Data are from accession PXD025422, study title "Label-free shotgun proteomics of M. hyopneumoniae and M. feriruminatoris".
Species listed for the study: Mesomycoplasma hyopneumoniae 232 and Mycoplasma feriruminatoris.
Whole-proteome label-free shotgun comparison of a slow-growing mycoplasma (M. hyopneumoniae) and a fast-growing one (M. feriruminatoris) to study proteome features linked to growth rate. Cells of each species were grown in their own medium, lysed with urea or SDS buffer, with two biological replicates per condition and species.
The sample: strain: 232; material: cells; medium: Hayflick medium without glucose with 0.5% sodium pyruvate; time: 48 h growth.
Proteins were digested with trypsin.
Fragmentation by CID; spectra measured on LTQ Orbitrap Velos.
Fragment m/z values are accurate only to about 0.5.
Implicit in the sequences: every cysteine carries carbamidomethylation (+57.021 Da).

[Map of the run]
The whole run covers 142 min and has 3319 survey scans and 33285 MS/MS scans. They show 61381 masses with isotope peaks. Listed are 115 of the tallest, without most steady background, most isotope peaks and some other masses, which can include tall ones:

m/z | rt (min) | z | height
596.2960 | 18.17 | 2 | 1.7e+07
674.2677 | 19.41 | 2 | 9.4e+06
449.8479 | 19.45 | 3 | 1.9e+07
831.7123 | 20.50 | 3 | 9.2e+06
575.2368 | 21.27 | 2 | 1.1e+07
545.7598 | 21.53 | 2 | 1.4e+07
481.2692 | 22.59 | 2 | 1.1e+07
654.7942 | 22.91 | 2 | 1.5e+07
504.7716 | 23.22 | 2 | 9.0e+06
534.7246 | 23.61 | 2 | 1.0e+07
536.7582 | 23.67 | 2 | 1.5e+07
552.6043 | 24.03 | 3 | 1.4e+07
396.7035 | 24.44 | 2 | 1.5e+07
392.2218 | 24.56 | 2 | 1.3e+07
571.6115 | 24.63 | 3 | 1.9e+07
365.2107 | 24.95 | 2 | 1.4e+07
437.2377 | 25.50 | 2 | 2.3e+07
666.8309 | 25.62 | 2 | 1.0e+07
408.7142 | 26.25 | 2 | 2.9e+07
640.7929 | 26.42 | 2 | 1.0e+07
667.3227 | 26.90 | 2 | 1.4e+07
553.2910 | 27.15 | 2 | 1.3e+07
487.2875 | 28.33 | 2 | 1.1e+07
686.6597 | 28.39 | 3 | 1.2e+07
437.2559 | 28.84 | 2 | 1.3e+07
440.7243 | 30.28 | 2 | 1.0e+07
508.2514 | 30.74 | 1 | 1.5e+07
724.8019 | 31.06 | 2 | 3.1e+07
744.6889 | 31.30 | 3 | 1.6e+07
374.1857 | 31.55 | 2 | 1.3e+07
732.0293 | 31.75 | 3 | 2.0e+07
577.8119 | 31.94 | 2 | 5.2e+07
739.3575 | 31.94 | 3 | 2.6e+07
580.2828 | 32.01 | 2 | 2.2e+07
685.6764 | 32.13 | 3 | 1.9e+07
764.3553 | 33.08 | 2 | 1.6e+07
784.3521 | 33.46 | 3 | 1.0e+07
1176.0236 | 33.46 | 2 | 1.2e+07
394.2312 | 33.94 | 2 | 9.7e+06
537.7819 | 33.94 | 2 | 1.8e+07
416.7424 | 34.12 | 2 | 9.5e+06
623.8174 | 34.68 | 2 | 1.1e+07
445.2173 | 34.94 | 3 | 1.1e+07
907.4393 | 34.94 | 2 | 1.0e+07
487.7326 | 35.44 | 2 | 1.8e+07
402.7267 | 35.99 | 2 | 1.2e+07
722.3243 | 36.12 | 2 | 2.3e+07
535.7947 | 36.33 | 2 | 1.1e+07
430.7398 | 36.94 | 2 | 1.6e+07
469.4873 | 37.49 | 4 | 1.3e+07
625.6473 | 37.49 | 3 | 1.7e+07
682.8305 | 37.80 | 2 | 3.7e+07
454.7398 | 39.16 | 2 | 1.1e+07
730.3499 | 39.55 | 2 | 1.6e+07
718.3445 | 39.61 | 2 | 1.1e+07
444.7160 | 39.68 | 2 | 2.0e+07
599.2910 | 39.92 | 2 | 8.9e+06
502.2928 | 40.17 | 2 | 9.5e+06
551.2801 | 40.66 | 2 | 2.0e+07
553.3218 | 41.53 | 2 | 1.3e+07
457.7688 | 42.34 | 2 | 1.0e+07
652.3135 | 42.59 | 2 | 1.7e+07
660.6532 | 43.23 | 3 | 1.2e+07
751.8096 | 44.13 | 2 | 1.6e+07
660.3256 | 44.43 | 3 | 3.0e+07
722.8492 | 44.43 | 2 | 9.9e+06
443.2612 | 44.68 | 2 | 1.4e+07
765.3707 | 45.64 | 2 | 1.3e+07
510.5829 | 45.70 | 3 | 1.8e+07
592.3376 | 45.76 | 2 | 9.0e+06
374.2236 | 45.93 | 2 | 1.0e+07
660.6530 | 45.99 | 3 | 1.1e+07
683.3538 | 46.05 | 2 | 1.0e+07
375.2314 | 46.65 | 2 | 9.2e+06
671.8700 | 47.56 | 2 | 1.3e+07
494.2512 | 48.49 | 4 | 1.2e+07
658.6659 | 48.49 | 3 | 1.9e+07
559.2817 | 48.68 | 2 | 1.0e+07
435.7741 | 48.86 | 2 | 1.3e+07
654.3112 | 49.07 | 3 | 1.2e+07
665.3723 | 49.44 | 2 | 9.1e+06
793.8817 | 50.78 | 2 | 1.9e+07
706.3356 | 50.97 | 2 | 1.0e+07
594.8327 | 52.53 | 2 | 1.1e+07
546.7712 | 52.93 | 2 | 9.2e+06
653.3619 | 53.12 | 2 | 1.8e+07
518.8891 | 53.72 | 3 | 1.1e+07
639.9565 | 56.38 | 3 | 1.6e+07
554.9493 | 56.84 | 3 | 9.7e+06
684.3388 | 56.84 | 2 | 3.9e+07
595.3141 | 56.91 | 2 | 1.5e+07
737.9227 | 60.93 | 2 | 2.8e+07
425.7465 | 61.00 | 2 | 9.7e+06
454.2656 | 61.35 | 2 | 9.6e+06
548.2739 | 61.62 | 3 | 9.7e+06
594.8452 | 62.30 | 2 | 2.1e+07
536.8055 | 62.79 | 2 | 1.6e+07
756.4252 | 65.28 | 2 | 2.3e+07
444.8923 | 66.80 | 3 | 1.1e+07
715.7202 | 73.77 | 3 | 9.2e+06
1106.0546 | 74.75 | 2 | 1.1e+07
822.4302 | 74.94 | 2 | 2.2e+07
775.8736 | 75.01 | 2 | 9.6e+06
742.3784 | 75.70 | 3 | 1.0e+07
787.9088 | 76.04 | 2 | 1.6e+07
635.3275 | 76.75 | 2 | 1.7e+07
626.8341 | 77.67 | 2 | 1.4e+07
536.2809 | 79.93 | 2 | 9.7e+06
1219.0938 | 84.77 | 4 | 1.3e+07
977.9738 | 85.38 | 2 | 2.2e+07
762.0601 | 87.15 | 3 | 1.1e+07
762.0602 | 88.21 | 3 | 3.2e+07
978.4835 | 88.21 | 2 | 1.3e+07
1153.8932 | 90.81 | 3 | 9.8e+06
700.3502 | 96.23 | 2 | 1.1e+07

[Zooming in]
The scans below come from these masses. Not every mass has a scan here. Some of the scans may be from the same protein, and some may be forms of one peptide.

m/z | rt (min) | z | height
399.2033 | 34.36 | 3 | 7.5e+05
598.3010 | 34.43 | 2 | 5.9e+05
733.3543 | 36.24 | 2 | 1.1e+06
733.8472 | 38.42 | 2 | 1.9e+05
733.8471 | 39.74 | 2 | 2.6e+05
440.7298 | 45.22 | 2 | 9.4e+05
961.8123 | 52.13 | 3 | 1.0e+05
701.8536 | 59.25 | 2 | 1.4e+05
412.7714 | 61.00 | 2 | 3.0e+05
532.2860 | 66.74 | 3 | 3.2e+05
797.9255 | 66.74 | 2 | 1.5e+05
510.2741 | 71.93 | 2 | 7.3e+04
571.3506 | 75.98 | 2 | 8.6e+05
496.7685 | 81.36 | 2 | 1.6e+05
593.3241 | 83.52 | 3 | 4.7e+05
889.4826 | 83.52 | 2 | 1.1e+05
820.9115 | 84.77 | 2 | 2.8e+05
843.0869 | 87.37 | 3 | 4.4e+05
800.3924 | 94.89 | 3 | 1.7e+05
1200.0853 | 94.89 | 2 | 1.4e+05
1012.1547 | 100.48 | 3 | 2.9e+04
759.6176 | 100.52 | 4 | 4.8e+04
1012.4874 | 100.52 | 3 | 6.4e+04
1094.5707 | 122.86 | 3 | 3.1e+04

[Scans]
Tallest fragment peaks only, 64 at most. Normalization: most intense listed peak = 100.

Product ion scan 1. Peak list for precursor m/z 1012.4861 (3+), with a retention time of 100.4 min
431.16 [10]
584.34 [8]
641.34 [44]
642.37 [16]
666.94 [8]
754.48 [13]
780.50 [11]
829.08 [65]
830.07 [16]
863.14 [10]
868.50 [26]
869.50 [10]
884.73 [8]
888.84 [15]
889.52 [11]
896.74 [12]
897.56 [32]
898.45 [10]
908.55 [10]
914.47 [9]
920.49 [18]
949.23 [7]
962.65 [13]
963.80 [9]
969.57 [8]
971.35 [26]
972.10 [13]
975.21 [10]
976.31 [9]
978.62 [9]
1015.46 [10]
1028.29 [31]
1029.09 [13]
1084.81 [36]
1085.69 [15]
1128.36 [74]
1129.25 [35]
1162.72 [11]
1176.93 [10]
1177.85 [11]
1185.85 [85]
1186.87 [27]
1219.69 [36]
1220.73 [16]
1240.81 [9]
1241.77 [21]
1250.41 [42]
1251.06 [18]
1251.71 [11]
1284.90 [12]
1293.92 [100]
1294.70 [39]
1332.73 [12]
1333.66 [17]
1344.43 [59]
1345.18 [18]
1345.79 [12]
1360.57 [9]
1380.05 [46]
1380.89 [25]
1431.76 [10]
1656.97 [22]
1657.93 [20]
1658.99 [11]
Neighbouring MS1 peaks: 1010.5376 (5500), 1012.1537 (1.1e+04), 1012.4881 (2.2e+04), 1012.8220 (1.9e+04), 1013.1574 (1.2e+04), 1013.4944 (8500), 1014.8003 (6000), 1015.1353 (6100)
Top candidate: EFATSEDSINFHPGAVLGFFNIGGSHQR selected as M+1
Chance of being right: 0.95
Fragment matches: y5 (584.34); y6 (641.34); y6+i (642.37); y12^2 (666.94); y7 (754.48); y15^2 or b7 (780.50); y16^2 (829.08); y24^3 (863.14); y8 (868.50); y8+i (869.50); y17^2 (897.56); b17^2 (908.55); y26^3 (920.49); y27^3 (969.57); y18^2 (971.35); y9 (1015.46); y19^2 (1028.29); y20^2 (1084.81); y21^2 (1128.36); y10 (1162.72); y22^2 (1185.85); y11 (1219.69); y11+i (1220.73); y23^2 (1250.41); y24-H2O^2 (1284.90); y24^2 (1293.92); y12 (1332.73); y25^2 (1344.43); b12-H2O (1360.57); y26^2 (1380.05); y13 (1431.76); y16 (1656.97); y16+i (1657.93)

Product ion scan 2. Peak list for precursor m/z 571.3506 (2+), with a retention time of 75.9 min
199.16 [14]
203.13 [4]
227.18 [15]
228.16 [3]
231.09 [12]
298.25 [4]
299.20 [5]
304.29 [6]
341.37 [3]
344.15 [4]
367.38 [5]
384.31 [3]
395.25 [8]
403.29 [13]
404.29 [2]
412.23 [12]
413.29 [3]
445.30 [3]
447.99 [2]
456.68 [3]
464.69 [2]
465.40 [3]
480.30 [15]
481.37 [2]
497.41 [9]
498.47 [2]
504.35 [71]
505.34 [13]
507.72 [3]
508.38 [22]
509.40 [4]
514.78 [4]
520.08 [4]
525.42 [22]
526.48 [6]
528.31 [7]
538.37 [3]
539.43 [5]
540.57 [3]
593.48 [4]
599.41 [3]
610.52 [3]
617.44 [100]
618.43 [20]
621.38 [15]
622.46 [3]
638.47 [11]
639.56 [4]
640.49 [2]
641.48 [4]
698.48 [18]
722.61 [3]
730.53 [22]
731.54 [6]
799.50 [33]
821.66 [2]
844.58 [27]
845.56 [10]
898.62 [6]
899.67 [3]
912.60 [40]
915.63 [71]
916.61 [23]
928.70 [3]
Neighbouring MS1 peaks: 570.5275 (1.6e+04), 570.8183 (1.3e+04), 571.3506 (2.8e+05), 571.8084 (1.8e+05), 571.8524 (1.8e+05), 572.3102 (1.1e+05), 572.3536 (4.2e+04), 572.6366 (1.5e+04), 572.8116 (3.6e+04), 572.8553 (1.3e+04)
Top candidate: LLANLITVER
Chance of being right: 0.99
Fragment matches: a2 (199.16); b2 (227.18); b3 (298.25); y2 (304.29); a4 (384.31); b4-NH3 (395.25); y3 (403.29); y3+i (404.29); b4 (412.23); b4+i (413.29); a5 (497.41); y4 (504.35); y4+i (505.34); b5-NH3 (508.38); b5-NH3+i (509.40); b5 (525.42); b5+i (526.48); y5-H2O (599.41); a6 (610.52); y5 (617.44); y5+i (618.43); b6-NH3 (621.38); b6-NH3+i (622.46); b6 (638.47); b6+i (639.56); b7-NH3 (722.61); y6 (730.53); y6+i (731.54); b8-NH3 (821.66); y7 (844.58); y7+i (845.56); y8-NH3 (898.62); y8-NH3+i (899.67); y8 (915.63); y8+i (916.61)

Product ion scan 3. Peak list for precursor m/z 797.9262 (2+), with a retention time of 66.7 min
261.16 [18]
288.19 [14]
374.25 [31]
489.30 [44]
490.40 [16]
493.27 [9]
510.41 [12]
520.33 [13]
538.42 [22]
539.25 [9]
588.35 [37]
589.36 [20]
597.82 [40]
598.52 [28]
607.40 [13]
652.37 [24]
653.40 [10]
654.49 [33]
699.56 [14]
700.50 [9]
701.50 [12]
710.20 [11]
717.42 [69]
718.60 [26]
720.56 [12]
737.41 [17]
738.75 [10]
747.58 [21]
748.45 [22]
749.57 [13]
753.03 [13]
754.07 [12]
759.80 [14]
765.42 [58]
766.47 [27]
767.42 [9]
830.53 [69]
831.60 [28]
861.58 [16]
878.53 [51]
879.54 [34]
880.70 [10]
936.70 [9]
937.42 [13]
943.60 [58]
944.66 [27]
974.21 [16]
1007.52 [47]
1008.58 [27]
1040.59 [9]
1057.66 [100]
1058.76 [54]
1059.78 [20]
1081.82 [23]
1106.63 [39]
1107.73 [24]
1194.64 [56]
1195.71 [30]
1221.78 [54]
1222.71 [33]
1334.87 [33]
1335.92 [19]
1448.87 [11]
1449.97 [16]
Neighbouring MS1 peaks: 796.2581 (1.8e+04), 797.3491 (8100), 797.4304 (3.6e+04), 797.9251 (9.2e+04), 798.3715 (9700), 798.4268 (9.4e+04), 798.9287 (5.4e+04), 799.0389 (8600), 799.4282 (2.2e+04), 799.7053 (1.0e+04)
Top candidate: TGEIHNLIEVDINK
Chance of being right: 0.99
Fragment matches: y2 (261.16); b3 (288.19); y3 (374.25); y4 (489.30); y4+i (490.40); b5-H2O (520.33); b5 (538.42); b5+i (539.25); y5 (588.35); y10^2 (597.82); b6 (652.37); b6+i (653.40); y11^2 (654.49); y6 (717.42); y6+i (718.60); a7 (737.41); y13^2 (747.58); b7-NH3 (748.45); b7-NH3+i (749.57); b7 (765.42); b7+i (766.47); y7 (830.53); y7+i (831.60); b8-NH3 (861.58); b8 (878.53); b8+i (879.54); y8 (943.60); y8+i (944.66); b9 (1007.52); b9+i (1008.58); y9-NH3 (1040.59); y9 (1057.66); y9+i (1058.76); b10 (1106.63); b10+i (1107.73); y10 (1194.64); y10+i (1195.71); b11 (1221.78); b11+i (1222.71); b12 (1334.87); b12+i (1335.92); b13 (1448.87)

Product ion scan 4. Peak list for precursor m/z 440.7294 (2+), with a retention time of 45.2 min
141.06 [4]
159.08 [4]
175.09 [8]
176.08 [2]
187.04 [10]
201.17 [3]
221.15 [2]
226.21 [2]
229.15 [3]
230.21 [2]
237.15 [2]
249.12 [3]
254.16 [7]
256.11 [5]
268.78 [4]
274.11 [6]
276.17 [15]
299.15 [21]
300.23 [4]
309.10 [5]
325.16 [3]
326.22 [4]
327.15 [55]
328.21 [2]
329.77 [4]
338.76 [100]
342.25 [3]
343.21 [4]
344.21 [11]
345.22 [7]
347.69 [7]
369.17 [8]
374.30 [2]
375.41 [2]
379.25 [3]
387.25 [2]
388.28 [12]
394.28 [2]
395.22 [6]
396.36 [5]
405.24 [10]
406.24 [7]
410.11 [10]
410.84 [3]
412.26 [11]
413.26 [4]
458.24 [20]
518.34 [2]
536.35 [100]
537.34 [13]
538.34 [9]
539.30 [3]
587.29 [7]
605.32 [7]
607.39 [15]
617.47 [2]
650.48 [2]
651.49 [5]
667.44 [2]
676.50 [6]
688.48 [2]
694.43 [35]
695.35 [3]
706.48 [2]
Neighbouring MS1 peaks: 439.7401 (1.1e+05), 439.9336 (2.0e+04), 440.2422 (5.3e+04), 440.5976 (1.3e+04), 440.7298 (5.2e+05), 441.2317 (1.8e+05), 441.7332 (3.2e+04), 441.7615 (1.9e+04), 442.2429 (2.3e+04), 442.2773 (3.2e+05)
Top candidate: ADSALFTR
Chance of being right: 0.99
Fragment matches: a2 (159.08); y1 (175.09); b2 (187.04); b3-H2O (256.11); b3 (274.11); y2 (276.17); b4-H2O (327.15); y6-H2O^2 (338.76); y3-H2O or y7^2 (405.24); b5 (458.24); y4-H2O (518.34); y4 (536.35); y4+i (537.34); b6-H2O (587.29); b6 (605.32); y5 (607.39); y6 (694.43); y6+i (695.35)

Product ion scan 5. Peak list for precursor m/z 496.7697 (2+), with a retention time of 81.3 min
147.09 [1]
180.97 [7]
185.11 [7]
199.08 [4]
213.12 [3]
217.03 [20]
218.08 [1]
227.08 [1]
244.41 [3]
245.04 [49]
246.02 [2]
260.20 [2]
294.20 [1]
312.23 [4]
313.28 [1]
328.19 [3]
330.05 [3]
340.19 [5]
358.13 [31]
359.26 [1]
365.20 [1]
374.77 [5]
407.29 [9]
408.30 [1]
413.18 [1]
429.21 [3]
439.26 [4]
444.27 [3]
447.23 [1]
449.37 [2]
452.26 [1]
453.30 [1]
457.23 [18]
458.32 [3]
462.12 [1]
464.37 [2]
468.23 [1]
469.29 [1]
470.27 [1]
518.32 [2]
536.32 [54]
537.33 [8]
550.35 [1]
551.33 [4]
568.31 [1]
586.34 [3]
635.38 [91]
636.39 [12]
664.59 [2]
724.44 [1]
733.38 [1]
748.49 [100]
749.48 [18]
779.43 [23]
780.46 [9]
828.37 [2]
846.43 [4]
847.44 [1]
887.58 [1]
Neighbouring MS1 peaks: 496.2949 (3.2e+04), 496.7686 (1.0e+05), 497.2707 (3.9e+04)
Top candidate: DELVEFLK
Chance of being right: 0.99
Fragment matches: a2 (217.03); b2 (245.04); a3 (330.05); b3-H2O (340.19); b3 (358.13); b3+i (359.26); y6^2 (374.77); y3 (407.29); y3+i (408.30); a4 (429.21); b4 (457.23); b4+i (458.32); y4-H2O (518.32); y4 (536.32); y4+i (537.33); b5 (586.34); y5 (635.38); y5+i (636.39); y6 (748.49); y6+i (749.48); b7 (846.43); b7+i (847.44)

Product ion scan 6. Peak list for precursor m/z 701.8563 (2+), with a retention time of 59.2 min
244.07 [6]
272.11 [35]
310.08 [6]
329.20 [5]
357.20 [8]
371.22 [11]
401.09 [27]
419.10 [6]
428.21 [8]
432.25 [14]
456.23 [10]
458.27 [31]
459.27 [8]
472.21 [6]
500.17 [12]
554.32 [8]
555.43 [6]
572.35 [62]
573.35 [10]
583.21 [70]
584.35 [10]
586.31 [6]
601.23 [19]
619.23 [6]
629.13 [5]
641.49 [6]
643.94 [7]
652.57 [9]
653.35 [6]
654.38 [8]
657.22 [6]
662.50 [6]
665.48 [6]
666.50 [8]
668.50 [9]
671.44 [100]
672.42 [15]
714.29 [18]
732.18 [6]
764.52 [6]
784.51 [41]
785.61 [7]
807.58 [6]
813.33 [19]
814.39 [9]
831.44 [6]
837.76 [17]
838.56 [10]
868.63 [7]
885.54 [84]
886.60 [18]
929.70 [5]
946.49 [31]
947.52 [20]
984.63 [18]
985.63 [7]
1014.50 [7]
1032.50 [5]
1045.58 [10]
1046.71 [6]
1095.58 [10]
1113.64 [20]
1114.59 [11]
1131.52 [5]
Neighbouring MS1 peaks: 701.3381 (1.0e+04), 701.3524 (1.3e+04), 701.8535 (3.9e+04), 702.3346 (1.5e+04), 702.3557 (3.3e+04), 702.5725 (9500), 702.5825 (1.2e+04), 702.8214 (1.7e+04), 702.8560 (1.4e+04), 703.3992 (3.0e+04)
Top candidate: ECEVTIVNSVPR
Chance of being right: 0.99
Fragment matches: y2 or b2-H2O (272.11); y3 (371.22); b3-H2O (401.09); b3 (419.10); y4 (458.27); y4+i (459.27); b4-H2O (500.17); y5-H2O (554.32); y5 (572.35); y5+i (573.35); b5-H2O (601.23); b5 (619.23); y6-NH3 (654.38); y6 (671.44); y6+i (672.42); b6-H2O (714.29); y7 (784.51); y7+i (785.61); b7-H2O (813.33); b7-H2O+i (814.39); b7 (831.44); y8 (885.54); y8+i (886.60); y9 (984.63); y9+i (985.63); b9-H2O (1014.50); b9 (1032.50); y10-H2O (1095.58); y10 (1113.64); y10+i (1114.59); b10 (1131.52)

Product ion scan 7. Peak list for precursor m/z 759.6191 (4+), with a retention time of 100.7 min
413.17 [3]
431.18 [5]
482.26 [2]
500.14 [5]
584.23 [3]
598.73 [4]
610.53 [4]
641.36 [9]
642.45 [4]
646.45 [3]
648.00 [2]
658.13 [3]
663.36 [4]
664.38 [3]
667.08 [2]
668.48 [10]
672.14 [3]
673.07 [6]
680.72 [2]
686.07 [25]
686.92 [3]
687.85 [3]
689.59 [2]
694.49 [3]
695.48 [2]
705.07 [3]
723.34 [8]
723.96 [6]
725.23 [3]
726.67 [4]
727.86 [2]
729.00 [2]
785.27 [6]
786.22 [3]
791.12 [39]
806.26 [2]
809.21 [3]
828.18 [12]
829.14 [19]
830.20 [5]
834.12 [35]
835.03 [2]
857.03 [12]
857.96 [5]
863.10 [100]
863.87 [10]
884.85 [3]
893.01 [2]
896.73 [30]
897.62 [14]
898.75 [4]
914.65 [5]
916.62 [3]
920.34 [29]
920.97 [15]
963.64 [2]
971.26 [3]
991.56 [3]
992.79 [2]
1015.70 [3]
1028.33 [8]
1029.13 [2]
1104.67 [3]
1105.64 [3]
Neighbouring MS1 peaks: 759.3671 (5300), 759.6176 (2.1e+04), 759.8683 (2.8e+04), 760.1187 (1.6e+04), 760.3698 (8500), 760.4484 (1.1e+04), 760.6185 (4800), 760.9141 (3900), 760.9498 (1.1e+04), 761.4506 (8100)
Top candidate: EFATSEDSINFHPGAVLGFFNIGGSHQR selected as M+1
Chance of being right: 0.95
Fragment matches: y5 (584.23); y6 (641.36); y6+i (642.45); y19^3 (686.07); y22^3 (791.12); y16^2 (829.14); y23^3 (834.12); y24^3 (863.10); y25^3 (896.73); y26^3 (920.34); y19^2 (1028.33)

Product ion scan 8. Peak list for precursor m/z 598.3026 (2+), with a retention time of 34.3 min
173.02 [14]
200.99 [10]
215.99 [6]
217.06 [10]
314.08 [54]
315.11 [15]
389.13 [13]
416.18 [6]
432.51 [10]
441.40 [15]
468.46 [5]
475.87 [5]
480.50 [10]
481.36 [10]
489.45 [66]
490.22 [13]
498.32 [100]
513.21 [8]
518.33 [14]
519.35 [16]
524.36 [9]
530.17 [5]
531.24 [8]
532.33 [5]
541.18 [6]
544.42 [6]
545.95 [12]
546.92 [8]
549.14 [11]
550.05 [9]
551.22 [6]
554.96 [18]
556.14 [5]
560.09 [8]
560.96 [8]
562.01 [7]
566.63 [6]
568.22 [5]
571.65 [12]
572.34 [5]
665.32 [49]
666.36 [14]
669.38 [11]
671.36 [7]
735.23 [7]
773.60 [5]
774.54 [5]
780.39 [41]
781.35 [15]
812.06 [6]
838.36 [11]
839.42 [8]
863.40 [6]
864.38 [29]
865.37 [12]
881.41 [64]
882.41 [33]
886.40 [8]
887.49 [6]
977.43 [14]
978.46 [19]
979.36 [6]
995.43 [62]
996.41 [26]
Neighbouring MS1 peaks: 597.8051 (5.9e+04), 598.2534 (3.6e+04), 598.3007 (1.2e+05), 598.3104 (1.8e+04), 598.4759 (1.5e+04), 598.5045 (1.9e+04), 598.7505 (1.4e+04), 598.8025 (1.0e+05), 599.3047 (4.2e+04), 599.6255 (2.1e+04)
Top candidate: SLNTDFEGGKK
Chance of being right: 0.99
Fragment matches: a2 (173.02); b2 (200.99); b3 (315.11); y4 (389.13); b4 (416.18); y8^2 (441.40); y9-H2O^2 (489.45); y9^2 (498.32); b5-H2O (513.21); y5 (518.33); b5 (531.24); y10-H2O^2 (545.95); y10^2 (554.96); y6 (665.32); y6+i (666.36); y7 (780.39); y7+i (781.35); y8-H2O (863.40); b8 (864.38); b8+i (865.37); y8 (881.41); y8+i (882.41); y9-H2O (977.43); y9-NH3 (978.46); y9-NH3+i (979.36); y9 (995.43); y9+i (996.41)

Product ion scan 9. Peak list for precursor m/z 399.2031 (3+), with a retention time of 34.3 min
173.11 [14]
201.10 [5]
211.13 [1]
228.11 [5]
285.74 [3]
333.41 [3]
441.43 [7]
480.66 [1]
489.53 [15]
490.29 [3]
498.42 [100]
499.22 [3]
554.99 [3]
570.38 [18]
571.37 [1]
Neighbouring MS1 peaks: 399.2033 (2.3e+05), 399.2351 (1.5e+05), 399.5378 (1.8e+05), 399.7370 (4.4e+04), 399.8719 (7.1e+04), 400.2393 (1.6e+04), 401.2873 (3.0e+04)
Same neutral mass as scan 8, in a different charge state and at about the same time. Shared peaks include that scan's b2, y8^2, y9^2 and y10^2.
Top candidate: SLNTDFEGGKK
Chance of being right: 0.90
Fragment matches: a2 (173.11); b2 (201.10); y6^2 (333.41); y8^2 (441.43); y9-H2O^2 (489.53); y9^2 (498.42); y10^2 (554.99)

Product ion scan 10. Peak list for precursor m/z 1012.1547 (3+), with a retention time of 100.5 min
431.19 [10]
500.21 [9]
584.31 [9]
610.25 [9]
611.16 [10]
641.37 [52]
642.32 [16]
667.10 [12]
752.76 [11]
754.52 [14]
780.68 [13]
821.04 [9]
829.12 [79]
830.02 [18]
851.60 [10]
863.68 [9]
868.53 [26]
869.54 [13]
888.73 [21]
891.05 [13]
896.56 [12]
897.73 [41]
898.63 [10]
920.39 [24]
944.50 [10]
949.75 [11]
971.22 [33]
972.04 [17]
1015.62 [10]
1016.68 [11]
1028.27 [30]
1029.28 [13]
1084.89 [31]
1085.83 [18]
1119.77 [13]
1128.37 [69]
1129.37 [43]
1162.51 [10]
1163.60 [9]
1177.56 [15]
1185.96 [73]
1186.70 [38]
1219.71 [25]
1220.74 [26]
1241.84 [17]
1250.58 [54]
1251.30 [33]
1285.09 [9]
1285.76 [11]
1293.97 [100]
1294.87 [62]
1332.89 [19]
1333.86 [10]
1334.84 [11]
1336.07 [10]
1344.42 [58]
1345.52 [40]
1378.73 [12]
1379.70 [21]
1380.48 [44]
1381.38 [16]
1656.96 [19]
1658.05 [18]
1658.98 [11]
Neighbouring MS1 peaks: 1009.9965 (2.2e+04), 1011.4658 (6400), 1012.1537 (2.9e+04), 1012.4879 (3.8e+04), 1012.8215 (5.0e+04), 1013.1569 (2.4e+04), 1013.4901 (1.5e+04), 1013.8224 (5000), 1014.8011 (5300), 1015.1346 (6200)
Top candidate: EFATSEDSINFHPGAVLGFFNIGGSHQR
Chance of being right: 0.99
Fragment matches: b4-H2O (431.19); y5 (584.31); y6 (641.37); y6+i (642.32); y12^2 (667.10); y21^3 (752.76); y7 (754.52); y15^2 (780.68); y16^2 (829.12); y8 (868.53); y8+i (869.54); y17-H2O^2 (888.73); y25^3 (896.56); y17^2 (897.73); y26^3 (920.39); y18^2 (971.22); y9 (1015.62); y19^2 (1028.27); y20^2 (1084.89); y21^2 (1128.37); y10 (1162.51); y10+i (1163.60); y22^2 (1185.96); y11 (1219.71); y23^2 (1250.58); y24^2 (1293.97); y12 (1332.89); y12+i (1333.86); y25^2 (1344.42); b12 (1378.73); y26^2 (1379.70); y16 (1656.96); y16+i (1658.05)

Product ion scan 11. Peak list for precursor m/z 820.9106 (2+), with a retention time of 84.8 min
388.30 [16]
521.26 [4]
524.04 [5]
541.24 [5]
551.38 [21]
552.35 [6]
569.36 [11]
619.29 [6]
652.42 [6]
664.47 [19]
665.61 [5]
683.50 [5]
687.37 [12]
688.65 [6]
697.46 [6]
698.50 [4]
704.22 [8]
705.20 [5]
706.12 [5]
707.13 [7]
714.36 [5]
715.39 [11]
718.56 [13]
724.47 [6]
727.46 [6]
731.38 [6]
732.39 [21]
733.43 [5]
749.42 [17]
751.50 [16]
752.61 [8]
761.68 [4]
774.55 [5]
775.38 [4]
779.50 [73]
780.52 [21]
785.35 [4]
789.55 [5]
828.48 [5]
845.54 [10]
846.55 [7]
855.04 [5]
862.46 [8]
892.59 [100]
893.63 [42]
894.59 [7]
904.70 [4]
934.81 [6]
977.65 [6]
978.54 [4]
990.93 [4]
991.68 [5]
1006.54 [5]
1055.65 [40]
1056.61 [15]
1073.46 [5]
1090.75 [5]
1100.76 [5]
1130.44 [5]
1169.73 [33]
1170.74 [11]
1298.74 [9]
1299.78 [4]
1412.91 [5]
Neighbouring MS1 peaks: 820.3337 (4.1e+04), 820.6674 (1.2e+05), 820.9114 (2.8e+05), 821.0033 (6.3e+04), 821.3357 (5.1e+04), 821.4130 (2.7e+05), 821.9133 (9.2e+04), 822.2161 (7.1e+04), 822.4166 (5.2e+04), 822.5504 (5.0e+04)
Top candidate: IDNENYIDLYGALK
Chance of being right: 0.99
Fragment matches: y4 (388.30); y5 (551.38); y5+i (552.35); b5-NH3 (569.36); y6 (664.47); y6+i (665.61); b6-H2O (731.38); b6-NH3 (732.39); b6-NH3+i (733.43); b6 (749.42); y7 (779.50); y7+i (780.52); b7-NH3 (845.54); b7-NH3+i (846.55); b7 (862.46); y8 (892.59); y8+i (893.63); y9 (1055.65); y9+i (1056.61); b9-NH3 (1073.46); y10 (1169.73); y10+i (1170.74); y11 (1298.74); y11+i (1299.78); y12 (1412.91)

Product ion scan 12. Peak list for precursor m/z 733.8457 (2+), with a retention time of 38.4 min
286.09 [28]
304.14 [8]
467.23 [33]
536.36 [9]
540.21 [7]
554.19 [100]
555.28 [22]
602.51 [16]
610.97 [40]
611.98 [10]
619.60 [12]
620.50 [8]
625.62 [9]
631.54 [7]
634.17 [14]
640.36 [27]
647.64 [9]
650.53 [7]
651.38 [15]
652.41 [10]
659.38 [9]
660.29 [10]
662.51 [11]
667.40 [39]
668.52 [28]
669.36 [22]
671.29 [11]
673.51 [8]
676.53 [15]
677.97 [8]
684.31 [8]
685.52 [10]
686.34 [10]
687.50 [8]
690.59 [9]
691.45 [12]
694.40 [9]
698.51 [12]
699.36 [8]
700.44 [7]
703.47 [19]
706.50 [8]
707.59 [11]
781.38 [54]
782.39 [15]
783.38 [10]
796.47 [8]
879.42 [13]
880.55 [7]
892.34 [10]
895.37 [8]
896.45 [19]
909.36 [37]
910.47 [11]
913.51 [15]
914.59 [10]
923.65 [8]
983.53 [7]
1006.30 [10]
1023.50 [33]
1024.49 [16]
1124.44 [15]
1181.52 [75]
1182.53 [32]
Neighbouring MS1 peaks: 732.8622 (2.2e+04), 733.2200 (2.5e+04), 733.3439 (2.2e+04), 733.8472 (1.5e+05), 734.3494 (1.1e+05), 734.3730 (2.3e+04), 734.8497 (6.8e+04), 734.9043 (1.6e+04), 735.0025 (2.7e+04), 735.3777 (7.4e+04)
Top candidate: LN(deam)NTNQNLSYER
Chance of being right: 0.65
Other candidates: LNN(deam)TNQNLSYER, 0.30
Fragment matches for the leading candidate: y2-H2O (286.09); y2 (304.14); y3 (467.23); b5-H2O (540.21); y4 (554.19); y4+i (555.28); y10-H2O^2 (610.97); y5 (667.40); y6 (781.38); y7-NH3 (892.34); b8-H2O (895.37); b8-NH3 (896.45); y7 (909.36); y7+i (910.47); b8 (913.51); b8+i (914.59); b9-NH3 (983.53); y8 (1023.50); y8+i (1024.49); y9 (1124.44)

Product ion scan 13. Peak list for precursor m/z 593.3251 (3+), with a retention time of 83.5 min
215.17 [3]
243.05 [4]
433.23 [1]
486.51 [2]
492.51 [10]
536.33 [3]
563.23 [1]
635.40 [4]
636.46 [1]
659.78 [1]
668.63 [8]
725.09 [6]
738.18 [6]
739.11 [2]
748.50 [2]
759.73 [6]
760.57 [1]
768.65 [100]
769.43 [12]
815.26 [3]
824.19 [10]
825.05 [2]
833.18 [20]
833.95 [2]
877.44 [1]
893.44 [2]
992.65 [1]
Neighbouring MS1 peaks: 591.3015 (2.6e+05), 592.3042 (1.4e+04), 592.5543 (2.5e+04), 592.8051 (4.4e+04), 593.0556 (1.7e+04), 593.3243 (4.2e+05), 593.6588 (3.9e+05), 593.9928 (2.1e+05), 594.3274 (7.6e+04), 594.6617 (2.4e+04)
Top candidate: IESINTKDELVEFLK
Chance of being right: 0.99
Fragment matches: a2 (215.17); y4 (536.33); y5 (635.40); y5+i (636.46); y11^2 (668.63); y12^2 (725.09); y13^2 (768.65); y14-H2O^2 (824.19); y14^2 (833.18); y7 (877.44); y8 (992.65)

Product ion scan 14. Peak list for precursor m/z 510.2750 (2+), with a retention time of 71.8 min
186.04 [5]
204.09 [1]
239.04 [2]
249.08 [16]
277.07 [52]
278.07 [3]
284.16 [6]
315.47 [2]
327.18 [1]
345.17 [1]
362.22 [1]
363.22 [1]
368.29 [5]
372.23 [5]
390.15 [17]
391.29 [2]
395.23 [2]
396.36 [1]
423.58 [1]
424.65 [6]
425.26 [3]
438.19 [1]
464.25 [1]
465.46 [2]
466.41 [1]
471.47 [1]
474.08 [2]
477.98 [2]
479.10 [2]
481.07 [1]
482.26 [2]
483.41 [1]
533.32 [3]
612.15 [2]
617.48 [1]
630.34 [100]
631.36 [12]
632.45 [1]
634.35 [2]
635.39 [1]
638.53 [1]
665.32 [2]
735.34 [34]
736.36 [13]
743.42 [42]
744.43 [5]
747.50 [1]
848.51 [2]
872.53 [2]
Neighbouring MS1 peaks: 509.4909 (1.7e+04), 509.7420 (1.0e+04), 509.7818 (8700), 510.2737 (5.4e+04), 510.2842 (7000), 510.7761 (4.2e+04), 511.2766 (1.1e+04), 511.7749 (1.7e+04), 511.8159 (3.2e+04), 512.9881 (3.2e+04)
Top candidate: FEIPSIEGK
Chance of being right: 0.99
Fragment matches: y2-H2O (186.04); a2 (249.08); b2 (277.07); b3 (390.15); b3+i (391.29); y5 (533.32); y6 (630.34); y6+i (631.36); y7 (743.42); y7+i (744.43); y8 (872.53)

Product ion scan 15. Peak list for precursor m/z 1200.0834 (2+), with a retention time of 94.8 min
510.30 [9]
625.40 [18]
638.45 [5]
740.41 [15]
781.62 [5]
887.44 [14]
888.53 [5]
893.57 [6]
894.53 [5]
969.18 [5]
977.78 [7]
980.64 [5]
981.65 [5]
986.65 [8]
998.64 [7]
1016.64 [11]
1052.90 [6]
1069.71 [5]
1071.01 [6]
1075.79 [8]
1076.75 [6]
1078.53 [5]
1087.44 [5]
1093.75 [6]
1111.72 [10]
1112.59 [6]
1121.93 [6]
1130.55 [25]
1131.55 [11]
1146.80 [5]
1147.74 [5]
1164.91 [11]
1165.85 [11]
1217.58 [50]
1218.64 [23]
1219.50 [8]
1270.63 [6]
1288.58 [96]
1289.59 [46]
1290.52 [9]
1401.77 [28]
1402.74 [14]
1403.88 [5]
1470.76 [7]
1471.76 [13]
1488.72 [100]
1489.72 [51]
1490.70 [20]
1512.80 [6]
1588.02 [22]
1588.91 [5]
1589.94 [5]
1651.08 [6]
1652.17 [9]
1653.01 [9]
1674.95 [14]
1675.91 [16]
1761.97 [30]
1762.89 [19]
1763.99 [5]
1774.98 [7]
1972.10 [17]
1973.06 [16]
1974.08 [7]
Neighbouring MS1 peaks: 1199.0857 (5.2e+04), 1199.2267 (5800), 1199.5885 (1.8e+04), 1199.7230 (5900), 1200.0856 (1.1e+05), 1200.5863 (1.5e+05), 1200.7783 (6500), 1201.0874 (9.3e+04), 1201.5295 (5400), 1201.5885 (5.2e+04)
Top candidate: LINSPISSVSLASNEFDDFSEK
Chance of being right: 0.99
Fragment matches: y4 (510.30); y5 (625.40); b6 (638.45); y6 (740.41); y7 (887.44); y7+i (888.53); b9-H2O (893.57); b10-H2O (980.64); y18^2 (986.65); b10 (998.64); y8 (1016.64); b11-H2O (1093.75); b11 (1111.72); y9 (1130.55); y9+i (1131.55); b12-H2O (1164.91); b12-NH3 (1165.85); y10 (1217.58); y10+i (1218.64); y11-H2O (1270.63); y11 (1288.58); y11+i (1289.59); y12 (1401.77); y12+i (1402.74); y13-H2O (1470.76); y13-NH3 (1471.76); y13 (1488.72); y13+i (1489.72); b15 (1512.80); y14 (1588.02); y14+i (1588.91); y15 (1674.95); y15+i (1675.91); y16 (1761.97); y16+i (1762.89); b17 (1774.98); y18 (1972.10); y18+i (1973.06)

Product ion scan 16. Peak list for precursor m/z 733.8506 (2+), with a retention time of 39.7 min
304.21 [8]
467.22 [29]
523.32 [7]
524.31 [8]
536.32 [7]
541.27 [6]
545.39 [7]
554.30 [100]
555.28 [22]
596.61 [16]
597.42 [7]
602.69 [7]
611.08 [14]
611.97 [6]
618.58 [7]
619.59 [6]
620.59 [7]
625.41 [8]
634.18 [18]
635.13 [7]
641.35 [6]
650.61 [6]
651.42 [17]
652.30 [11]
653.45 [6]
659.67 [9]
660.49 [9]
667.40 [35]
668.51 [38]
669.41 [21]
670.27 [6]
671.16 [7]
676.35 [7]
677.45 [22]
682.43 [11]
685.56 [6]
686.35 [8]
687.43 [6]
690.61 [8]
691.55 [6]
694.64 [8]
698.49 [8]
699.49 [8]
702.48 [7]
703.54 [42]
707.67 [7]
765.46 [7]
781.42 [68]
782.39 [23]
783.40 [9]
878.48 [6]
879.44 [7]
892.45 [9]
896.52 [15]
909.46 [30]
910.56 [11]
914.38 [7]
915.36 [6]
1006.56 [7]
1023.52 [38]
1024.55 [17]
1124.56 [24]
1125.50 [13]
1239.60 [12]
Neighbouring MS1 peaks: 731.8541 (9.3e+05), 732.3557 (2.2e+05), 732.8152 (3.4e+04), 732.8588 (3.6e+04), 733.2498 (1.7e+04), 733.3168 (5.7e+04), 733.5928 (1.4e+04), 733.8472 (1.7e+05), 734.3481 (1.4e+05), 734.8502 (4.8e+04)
Top candidate: LNN(deam)TNQNLSYER
Chance of being right: 0.55
Other candidates: LN(deam)NTNQNLSYER, 0.30; LNNTN(deam)QNLSYER, 0.10
Fragment matches for the leading candidate: y2 (304.21); y3 (467.22); y4-H2O (536.32); b5-NH3 (541.27); y4 (554.30); y4+i (555.28); y5 (667.40); y11-H2O^2 (668.51); y11^2 (677.45); b6 (686.35); y6 (781.42); y7-NH3 (892.45); b8-NH3 (896.52); y7 (909.46); y7+i (910.56); y8-NH3 (1006.56); y8 (1023.52); y8+i (1024.55); y9 (1124.56); y9+i (1125.50); y10 (1239.60)

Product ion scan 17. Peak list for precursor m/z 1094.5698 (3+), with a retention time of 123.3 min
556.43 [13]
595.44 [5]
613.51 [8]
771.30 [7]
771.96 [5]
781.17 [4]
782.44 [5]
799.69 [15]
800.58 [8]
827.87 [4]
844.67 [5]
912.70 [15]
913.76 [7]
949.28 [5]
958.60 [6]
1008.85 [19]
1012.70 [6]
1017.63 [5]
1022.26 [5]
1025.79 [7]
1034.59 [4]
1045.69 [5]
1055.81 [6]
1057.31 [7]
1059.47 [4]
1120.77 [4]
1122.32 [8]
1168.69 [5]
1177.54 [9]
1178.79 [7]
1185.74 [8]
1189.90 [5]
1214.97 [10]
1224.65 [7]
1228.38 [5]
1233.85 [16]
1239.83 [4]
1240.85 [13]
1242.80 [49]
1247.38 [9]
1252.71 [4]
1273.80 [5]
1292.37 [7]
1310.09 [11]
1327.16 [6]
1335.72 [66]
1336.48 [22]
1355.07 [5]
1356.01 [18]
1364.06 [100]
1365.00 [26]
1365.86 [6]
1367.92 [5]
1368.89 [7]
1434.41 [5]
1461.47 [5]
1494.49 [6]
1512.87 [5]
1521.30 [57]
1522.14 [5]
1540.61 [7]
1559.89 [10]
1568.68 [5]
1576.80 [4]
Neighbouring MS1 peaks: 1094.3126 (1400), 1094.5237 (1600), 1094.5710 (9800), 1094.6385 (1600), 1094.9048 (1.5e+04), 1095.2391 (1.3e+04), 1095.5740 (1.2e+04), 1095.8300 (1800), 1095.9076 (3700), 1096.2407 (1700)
Top candidate: IQPTNFTQDYAHISAILQNTIIWGPPGTGK
Chance of being right: 0.90
Fragment matches: y6 (556.43); y7-H2O (595.44); y7 (613.51); y8 (799.69); y8+i (800.58); b15^2 (844.67); y9 (912.70); y9+i (913.76); b18-H2O^2 (1012.70); a9 (1017.63); y10 (1025.79); b9 (1045.69); b21^2 (1185.74); y12 (1240.85); y25-H2O^2 (1356.01); b24^2 (1364.06); y13 (1368.89); b13-NH3 (1512.87); b29^2 (1568.68)

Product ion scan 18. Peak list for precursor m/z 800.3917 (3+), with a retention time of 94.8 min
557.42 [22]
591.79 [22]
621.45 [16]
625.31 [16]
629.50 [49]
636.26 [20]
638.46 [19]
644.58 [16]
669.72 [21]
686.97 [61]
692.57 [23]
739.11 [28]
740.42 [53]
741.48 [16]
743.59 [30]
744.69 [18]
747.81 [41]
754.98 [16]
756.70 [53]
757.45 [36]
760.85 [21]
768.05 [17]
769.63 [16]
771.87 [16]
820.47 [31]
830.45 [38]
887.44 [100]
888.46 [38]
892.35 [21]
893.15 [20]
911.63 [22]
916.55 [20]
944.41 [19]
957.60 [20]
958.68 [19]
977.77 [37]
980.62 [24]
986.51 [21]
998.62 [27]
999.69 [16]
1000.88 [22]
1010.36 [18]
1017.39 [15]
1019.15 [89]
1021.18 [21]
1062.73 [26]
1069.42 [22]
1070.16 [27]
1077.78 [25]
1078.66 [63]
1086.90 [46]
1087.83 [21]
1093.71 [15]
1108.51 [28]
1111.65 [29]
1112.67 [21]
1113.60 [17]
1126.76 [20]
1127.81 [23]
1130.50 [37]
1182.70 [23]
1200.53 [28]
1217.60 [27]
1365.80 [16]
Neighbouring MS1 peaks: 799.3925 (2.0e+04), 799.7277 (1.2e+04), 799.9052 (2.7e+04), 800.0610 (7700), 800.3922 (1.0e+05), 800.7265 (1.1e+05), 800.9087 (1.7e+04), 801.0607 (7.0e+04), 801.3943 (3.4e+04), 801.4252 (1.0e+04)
Same neutral mass as scan 15, at another charge and at about the same time. Shared peaks include that scan's b10, b11, y5, y6, y7, y9, y10 and y18^2.
Top candidate: LINSPISSVSLASNEFDDFSEK
Chance of being right: 0.99
Fragment matches: b6-NH3 (621.45); y5 (625.31); b6 (638.46); b14^2 or y12-H2O^2 (692.57); y6 (740.42); y6+i (741.48); b16^2 (830.45); y7 (887.44); y7+i (888.46); b9 (911.63); b10-H2O (980.62); y18^2 (986.51); b10 (998.62); b10+i (999.69); b19^2 (1019.15); b20^2 (1062.73); y20^2 (1086.90); b11-H2O (1093.71); b11 (1111.65); b11+i (1112.67); y9 (1130.50); b12 (1182.70); y10-NH3 (1200.53); y10 (1217.60); b14-H2O (1365.80)

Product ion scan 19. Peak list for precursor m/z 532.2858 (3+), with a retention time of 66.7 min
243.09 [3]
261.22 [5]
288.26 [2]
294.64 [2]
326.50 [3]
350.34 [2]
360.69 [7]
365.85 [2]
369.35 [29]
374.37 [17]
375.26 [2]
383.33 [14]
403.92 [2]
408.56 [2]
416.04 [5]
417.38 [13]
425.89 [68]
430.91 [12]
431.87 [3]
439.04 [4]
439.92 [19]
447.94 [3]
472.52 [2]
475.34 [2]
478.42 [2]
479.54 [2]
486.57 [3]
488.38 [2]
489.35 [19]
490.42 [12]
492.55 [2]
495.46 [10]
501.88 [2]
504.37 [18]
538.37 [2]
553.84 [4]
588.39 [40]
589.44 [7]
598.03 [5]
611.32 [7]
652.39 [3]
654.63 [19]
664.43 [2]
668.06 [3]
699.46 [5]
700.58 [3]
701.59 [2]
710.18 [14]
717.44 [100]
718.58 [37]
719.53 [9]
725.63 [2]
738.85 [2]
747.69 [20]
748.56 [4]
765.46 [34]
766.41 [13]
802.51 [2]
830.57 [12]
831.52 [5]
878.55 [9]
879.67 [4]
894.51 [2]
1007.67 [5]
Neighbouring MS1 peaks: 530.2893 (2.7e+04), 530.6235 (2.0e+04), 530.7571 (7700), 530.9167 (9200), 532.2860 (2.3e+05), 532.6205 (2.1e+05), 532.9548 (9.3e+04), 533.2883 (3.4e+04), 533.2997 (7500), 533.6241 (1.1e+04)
The same neutral mass as scan 3, in a different charge state and at about the same time. Shared peaks include scan 3's y3, y4, y5, y6, y7, y10^2, y11^2 and y13^2.
Top candidate: TGEIHNLIEVDINK
Chance of being right: 0.99
Fragment matches: y2 (261.22); b3 (288.26); y3 (374.37); y3+i (375.26); b7^2 or b4-H2O (383.33); y7^2 (416.04); b8-H2O^2 or y11-H2O^3 (430.91); b8^2 (439.92); y4 (489.35); b9-H2O^2 (495.46); b9^2 (504.37); b5 (538.37); b10^2 (553.84); y5 (588.39); y5+i (589.44); y10^2 (598.03); b11^2 (611.32); b6 (652.39); y11^2 (654.63); b12^2 (668.06); y6-H2O (699.46); y12-H2O^2 (710.18); y6 (717.44); y6+i (718.58); y13^2 (747.69); b7 (765.46); b7+i (766.41); y7 (830.57); y7+i (831.52); b8 (878.55); b8+i (879.67); b9 (1007.67)

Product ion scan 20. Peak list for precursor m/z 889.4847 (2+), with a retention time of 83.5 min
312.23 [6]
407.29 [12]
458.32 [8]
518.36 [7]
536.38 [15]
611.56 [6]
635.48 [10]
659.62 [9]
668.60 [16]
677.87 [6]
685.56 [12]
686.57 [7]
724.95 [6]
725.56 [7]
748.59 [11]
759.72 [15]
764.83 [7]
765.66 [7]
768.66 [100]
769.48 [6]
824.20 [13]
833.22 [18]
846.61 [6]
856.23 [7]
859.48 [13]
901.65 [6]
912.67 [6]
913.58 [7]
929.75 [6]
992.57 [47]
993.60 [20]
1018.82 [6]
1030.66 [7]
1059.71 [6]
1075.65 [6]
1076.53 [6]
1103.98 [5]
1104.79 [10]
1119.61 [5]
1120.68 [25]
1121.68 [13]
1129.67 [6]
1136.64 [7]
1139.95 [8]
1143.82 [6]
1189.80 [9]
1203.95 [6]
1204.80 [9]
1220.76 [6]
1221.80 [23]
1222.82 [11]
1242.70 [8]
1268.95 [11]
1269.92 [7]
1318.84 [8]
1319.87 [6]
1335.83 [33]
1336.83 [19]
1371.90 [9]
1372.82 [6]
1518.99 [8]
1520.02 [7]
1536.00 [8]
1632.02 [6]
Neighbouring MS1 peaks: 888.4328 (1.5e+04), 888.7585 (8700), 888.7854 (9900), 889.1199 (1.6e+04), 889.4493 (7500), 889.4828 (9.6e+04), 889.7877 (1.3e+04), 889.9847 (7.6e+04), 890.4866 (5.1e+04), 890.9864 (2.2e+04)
Same neutral mass as scan 13, at another charge and at about the same time. Recurring here: scan 13's y4, y5, y8, y11^2, y12^2, y13^2 and y14^2.
Top candidate: IESINTKDELVEFLK
Chance of being right: 0.99
Fragment matches: b3-H2O (312.23); y3 (407.29); y4-H2O (518.36); y4 (536.38); y10^2 (611.56); y5 (635.48); y11-H2O^2 (659.62); y11^2 (668.60); y12^2 (724.95); y6 (748.59); y13^2 (768.66); y14-H2O^2 (824.20); y14^2 (833.22); y7-H2O (859.48); b8 (901.65); y8 (992.57); y8+i (993.60); b9 (1030.66); y9 (1120.68); y9+i (1121.68); b10 (1143.82); y10-NH3 (1204.80); y10 (1221.80); y10+i (1222.82); b11 (1242.70); y11-NH3 (1318.84); y11-NH3+i (1319.87); y11 (1335.83); y11+i (1336.83); b12 (1371.90); b12+i (1372.82); b13 or y13-NH3 (1518.99); y13 (1536.00); b14 (1632.02)

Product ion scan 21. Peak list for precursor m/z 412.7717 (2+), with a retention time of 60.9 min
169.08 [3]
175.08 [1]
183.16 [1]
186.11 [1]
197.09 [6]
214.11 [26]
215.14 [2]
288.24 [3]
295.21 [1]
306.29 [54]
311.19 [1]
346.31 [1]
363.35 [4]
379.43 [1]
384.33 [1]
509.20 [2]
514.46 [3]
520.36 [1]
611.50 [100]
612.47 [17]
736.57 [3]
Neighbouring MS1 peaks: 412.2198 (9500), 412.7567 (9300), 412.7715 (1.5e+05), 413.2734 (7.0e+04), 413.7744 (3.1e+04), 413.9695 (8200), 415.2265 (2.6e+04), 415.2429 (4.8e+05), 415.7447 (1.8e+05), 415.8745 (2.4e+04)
Top candidate: VNPLLLR
Chance of being right: 0.99
Fragment matches: a2 (186.11); b2-NH3 (197.09); b2 (214.11); y2 (288.24); y5^2 (306.29); b3 (311.19); y6^2 (363.35); y4 (514.46); b5-NH3 (520.36); y5 (611.50); y5+i (612.47)

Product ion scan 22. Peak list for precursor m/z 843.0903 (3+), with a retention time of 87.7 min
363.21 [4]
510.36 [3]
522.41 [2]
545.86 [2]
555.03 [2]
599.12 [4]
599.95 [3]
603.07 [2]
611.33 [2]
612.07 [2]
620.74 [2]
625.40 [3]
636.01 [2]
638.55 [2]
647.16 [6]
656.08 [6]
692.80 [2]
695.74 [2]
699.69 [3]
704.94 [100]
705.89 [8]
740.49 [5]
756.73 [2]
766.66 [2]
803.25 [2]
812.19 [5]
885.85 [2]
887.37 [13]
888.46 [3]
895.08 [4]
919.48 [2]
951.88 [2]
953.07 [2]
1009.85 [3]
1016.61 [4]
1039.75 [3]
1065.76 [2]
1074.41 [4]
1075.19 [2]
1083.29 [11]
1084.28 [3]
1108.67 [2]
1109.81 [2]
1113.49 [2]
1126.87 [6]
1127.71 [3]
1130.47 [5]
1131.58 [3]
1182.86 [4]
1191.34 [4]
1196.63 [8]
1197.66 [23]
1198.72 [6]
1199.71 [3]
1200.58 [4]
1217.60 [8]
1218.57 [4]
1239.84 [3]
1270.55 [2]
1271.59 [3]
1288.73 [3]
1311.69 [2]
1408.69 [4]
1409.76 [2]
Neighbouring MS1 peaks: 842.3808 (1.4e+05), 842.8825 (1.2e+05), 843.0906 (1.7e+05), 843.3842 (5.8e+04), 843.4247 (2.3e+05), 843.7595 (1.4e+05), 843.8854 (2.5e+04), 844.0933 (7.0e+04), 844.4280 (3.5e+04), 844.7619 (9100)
Against scan 18, the neutral mass is about 128.10 Da heavier. Recurring here: scan 18's y5, y6, y7, y9 and y10. Shifted by that mass, divided by the ion's charge: scan 18's b9 to 1039.75 (b10 here), b11 to 1239.84 (b12 here), b19^2 to 1083.29 (b20^2 here).
Top candidate: KLINSPISSVSLASNEFDDFSEK
Chance of being right: 0.99
Fragment matches: y3 (363.21); y4 (510.36); b12^2 (620.74); y5 (625.40); b13^2 (656.08); b14^2 (699.69); y6 (740.49); y7 (887.37); y7+i (888.46); b19^2 (1009.85); y8 (1016.61); b10 (1039.75); b20^2 (1083.29); y9-NH3 (1113.49); y9 (1130.47); y9+i (1131.58); y10 (1217.60); y10+i (1218.57); b12 (1239.84); y11 (1288.73)

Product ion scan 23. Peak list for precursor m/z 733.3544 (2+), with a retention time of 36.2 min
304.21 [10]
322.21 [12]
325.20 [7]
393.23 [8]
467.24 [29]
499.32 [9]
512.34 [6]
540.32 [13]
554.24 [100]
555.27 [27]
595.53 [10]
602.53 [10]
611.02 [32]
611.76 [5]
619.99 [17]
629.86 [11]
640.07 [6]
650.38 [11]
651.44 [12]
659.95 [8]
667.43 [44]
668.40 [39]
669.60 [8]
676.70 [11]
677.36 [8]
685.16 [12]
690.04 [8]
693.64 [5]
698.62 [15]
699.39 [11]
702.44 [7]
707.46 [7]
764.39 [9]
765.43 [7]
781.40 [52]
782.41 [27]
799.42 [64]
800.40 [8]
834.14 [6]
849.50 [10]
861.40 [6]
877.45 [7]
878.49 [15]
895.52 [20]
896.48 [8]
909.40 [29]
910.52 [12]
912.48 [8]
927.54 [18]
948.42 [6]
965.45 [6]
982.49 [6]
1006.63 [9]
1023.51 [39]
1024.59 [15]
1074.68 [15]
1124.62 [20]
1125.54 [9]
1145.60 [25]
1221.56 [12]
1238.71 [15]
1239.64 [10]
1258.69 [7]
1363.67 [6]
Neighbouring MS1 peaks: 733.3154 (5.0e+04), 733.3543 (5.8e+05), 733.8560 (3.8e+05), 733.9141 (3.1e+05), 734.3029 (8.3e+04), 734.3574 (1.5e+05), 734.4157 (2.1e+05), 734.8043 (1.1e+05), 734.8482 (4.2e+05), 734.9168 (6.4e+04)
Top candidate: LNNTNQNLSYER
Chance of being right: 0.99
Fragment matches: y2 (304.21); b3-NH3 (325.20); y3 (467.24); y8^2 (512.34); b5-NH3 (540.32); y4 (554.24); y4+i (555.27); y10-H2O^2 (611.02); y10^2 (619.99); y5-NH3 (650.38); y5 (667.43); y6-NH3 (764.39); y6 (781.40); b7 (799.42); b7+i (800.40); b8-NH3 (895.52); b8-NH3+i (896.48); y7 (909.40); y7+i (910.52); b8 (912.48); b9-NH3 (982.49); y8 (1023.51); y8+i (1024.59); y9 (1124.62); y9+i (1125.54); b10-NH3 (1145.60); y10-NH3 (1221.56); y10 (1238.71); y10+i (1239.64)

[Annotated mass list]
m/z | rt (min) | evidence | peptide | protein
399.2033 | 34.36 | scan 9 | SLNTDFEGGKK | mhp611
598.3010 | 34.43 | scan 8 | SLNTDFEGGKK | mhp611
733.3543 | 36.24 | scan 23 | LNNTNQNLSYER | mhp611
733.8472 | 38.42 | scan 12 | LN(deam)NTNQNLSYER (site uncertain) | mhp611
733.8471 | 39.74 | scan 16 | LNN(deam)TNQNLSYER (site uncertain) | mhp611
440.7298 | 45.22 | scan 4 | ADSALFTR | mhp611
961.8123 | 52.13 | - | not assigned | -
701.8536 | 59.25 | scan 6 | ECEVTIVNSVPR | mhp611
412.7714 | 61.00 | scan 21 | VNPLLLR | mhp611
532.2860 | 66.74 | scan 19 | TGEIHNLIEVDINK | mhp611
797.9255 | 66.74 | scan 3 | TGEIHNLIEVDINK | mhp611
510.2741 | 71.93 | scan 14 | FEIPSIEGK | mhp611
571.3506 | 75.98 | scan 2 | LLANLITVER | mhp611
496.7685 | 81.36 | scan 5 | DELVEFLK | mhp611
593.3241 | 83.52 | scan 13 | IESINTKDELVEFLK | mhp611
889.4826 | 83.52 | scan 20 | IESINTKDELVEFLK | mhp611
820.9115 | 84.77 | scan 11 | IDNENYIDLYGALK | mhp611
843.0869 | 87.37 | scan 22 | KLINSPISSVSLASNEFDDFSEK | mhp611
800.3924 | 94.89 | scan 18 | LINSPISSVSLASNEFDDFSEK | mhp611
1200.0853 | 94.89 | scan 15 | LINSPISSVSLASNEFDDFSEK | mhp611
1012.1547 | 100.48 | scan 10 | EFATSEDSINFHPGAVLGFFNIGGSHQR | mhp611
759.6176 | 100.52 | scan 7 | EFATSEDSINFHPGAVLGFFNIGGSHQR selected as M+1 | mhp611
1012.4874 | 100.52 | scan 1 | EFATSEDSINFHPGAVLGFFNIGGSHQR selected as M+1 | mhp611
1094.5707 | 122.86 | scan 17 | IQPTNFTQDYAHISAILQNTIIWGPPGTGK | mhp611

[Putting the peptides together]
- Scans 1, 2, 3, 4, 5, 6, 7, 8, 9, 10, 11, 12, 13, 14, 15, 16, 17, 18, 19, 20, 21, 22 and 23: 15 peptides of ABC transporter ATP binding protein (mhp611, Q5ZZU6, Mesomycoplasma hyopneumoniae). These scans cover residues 16-59, 65-102, 108-125, 185-196, 246-254, 258-285, 294-307 and 329-358 of its 1066 residues.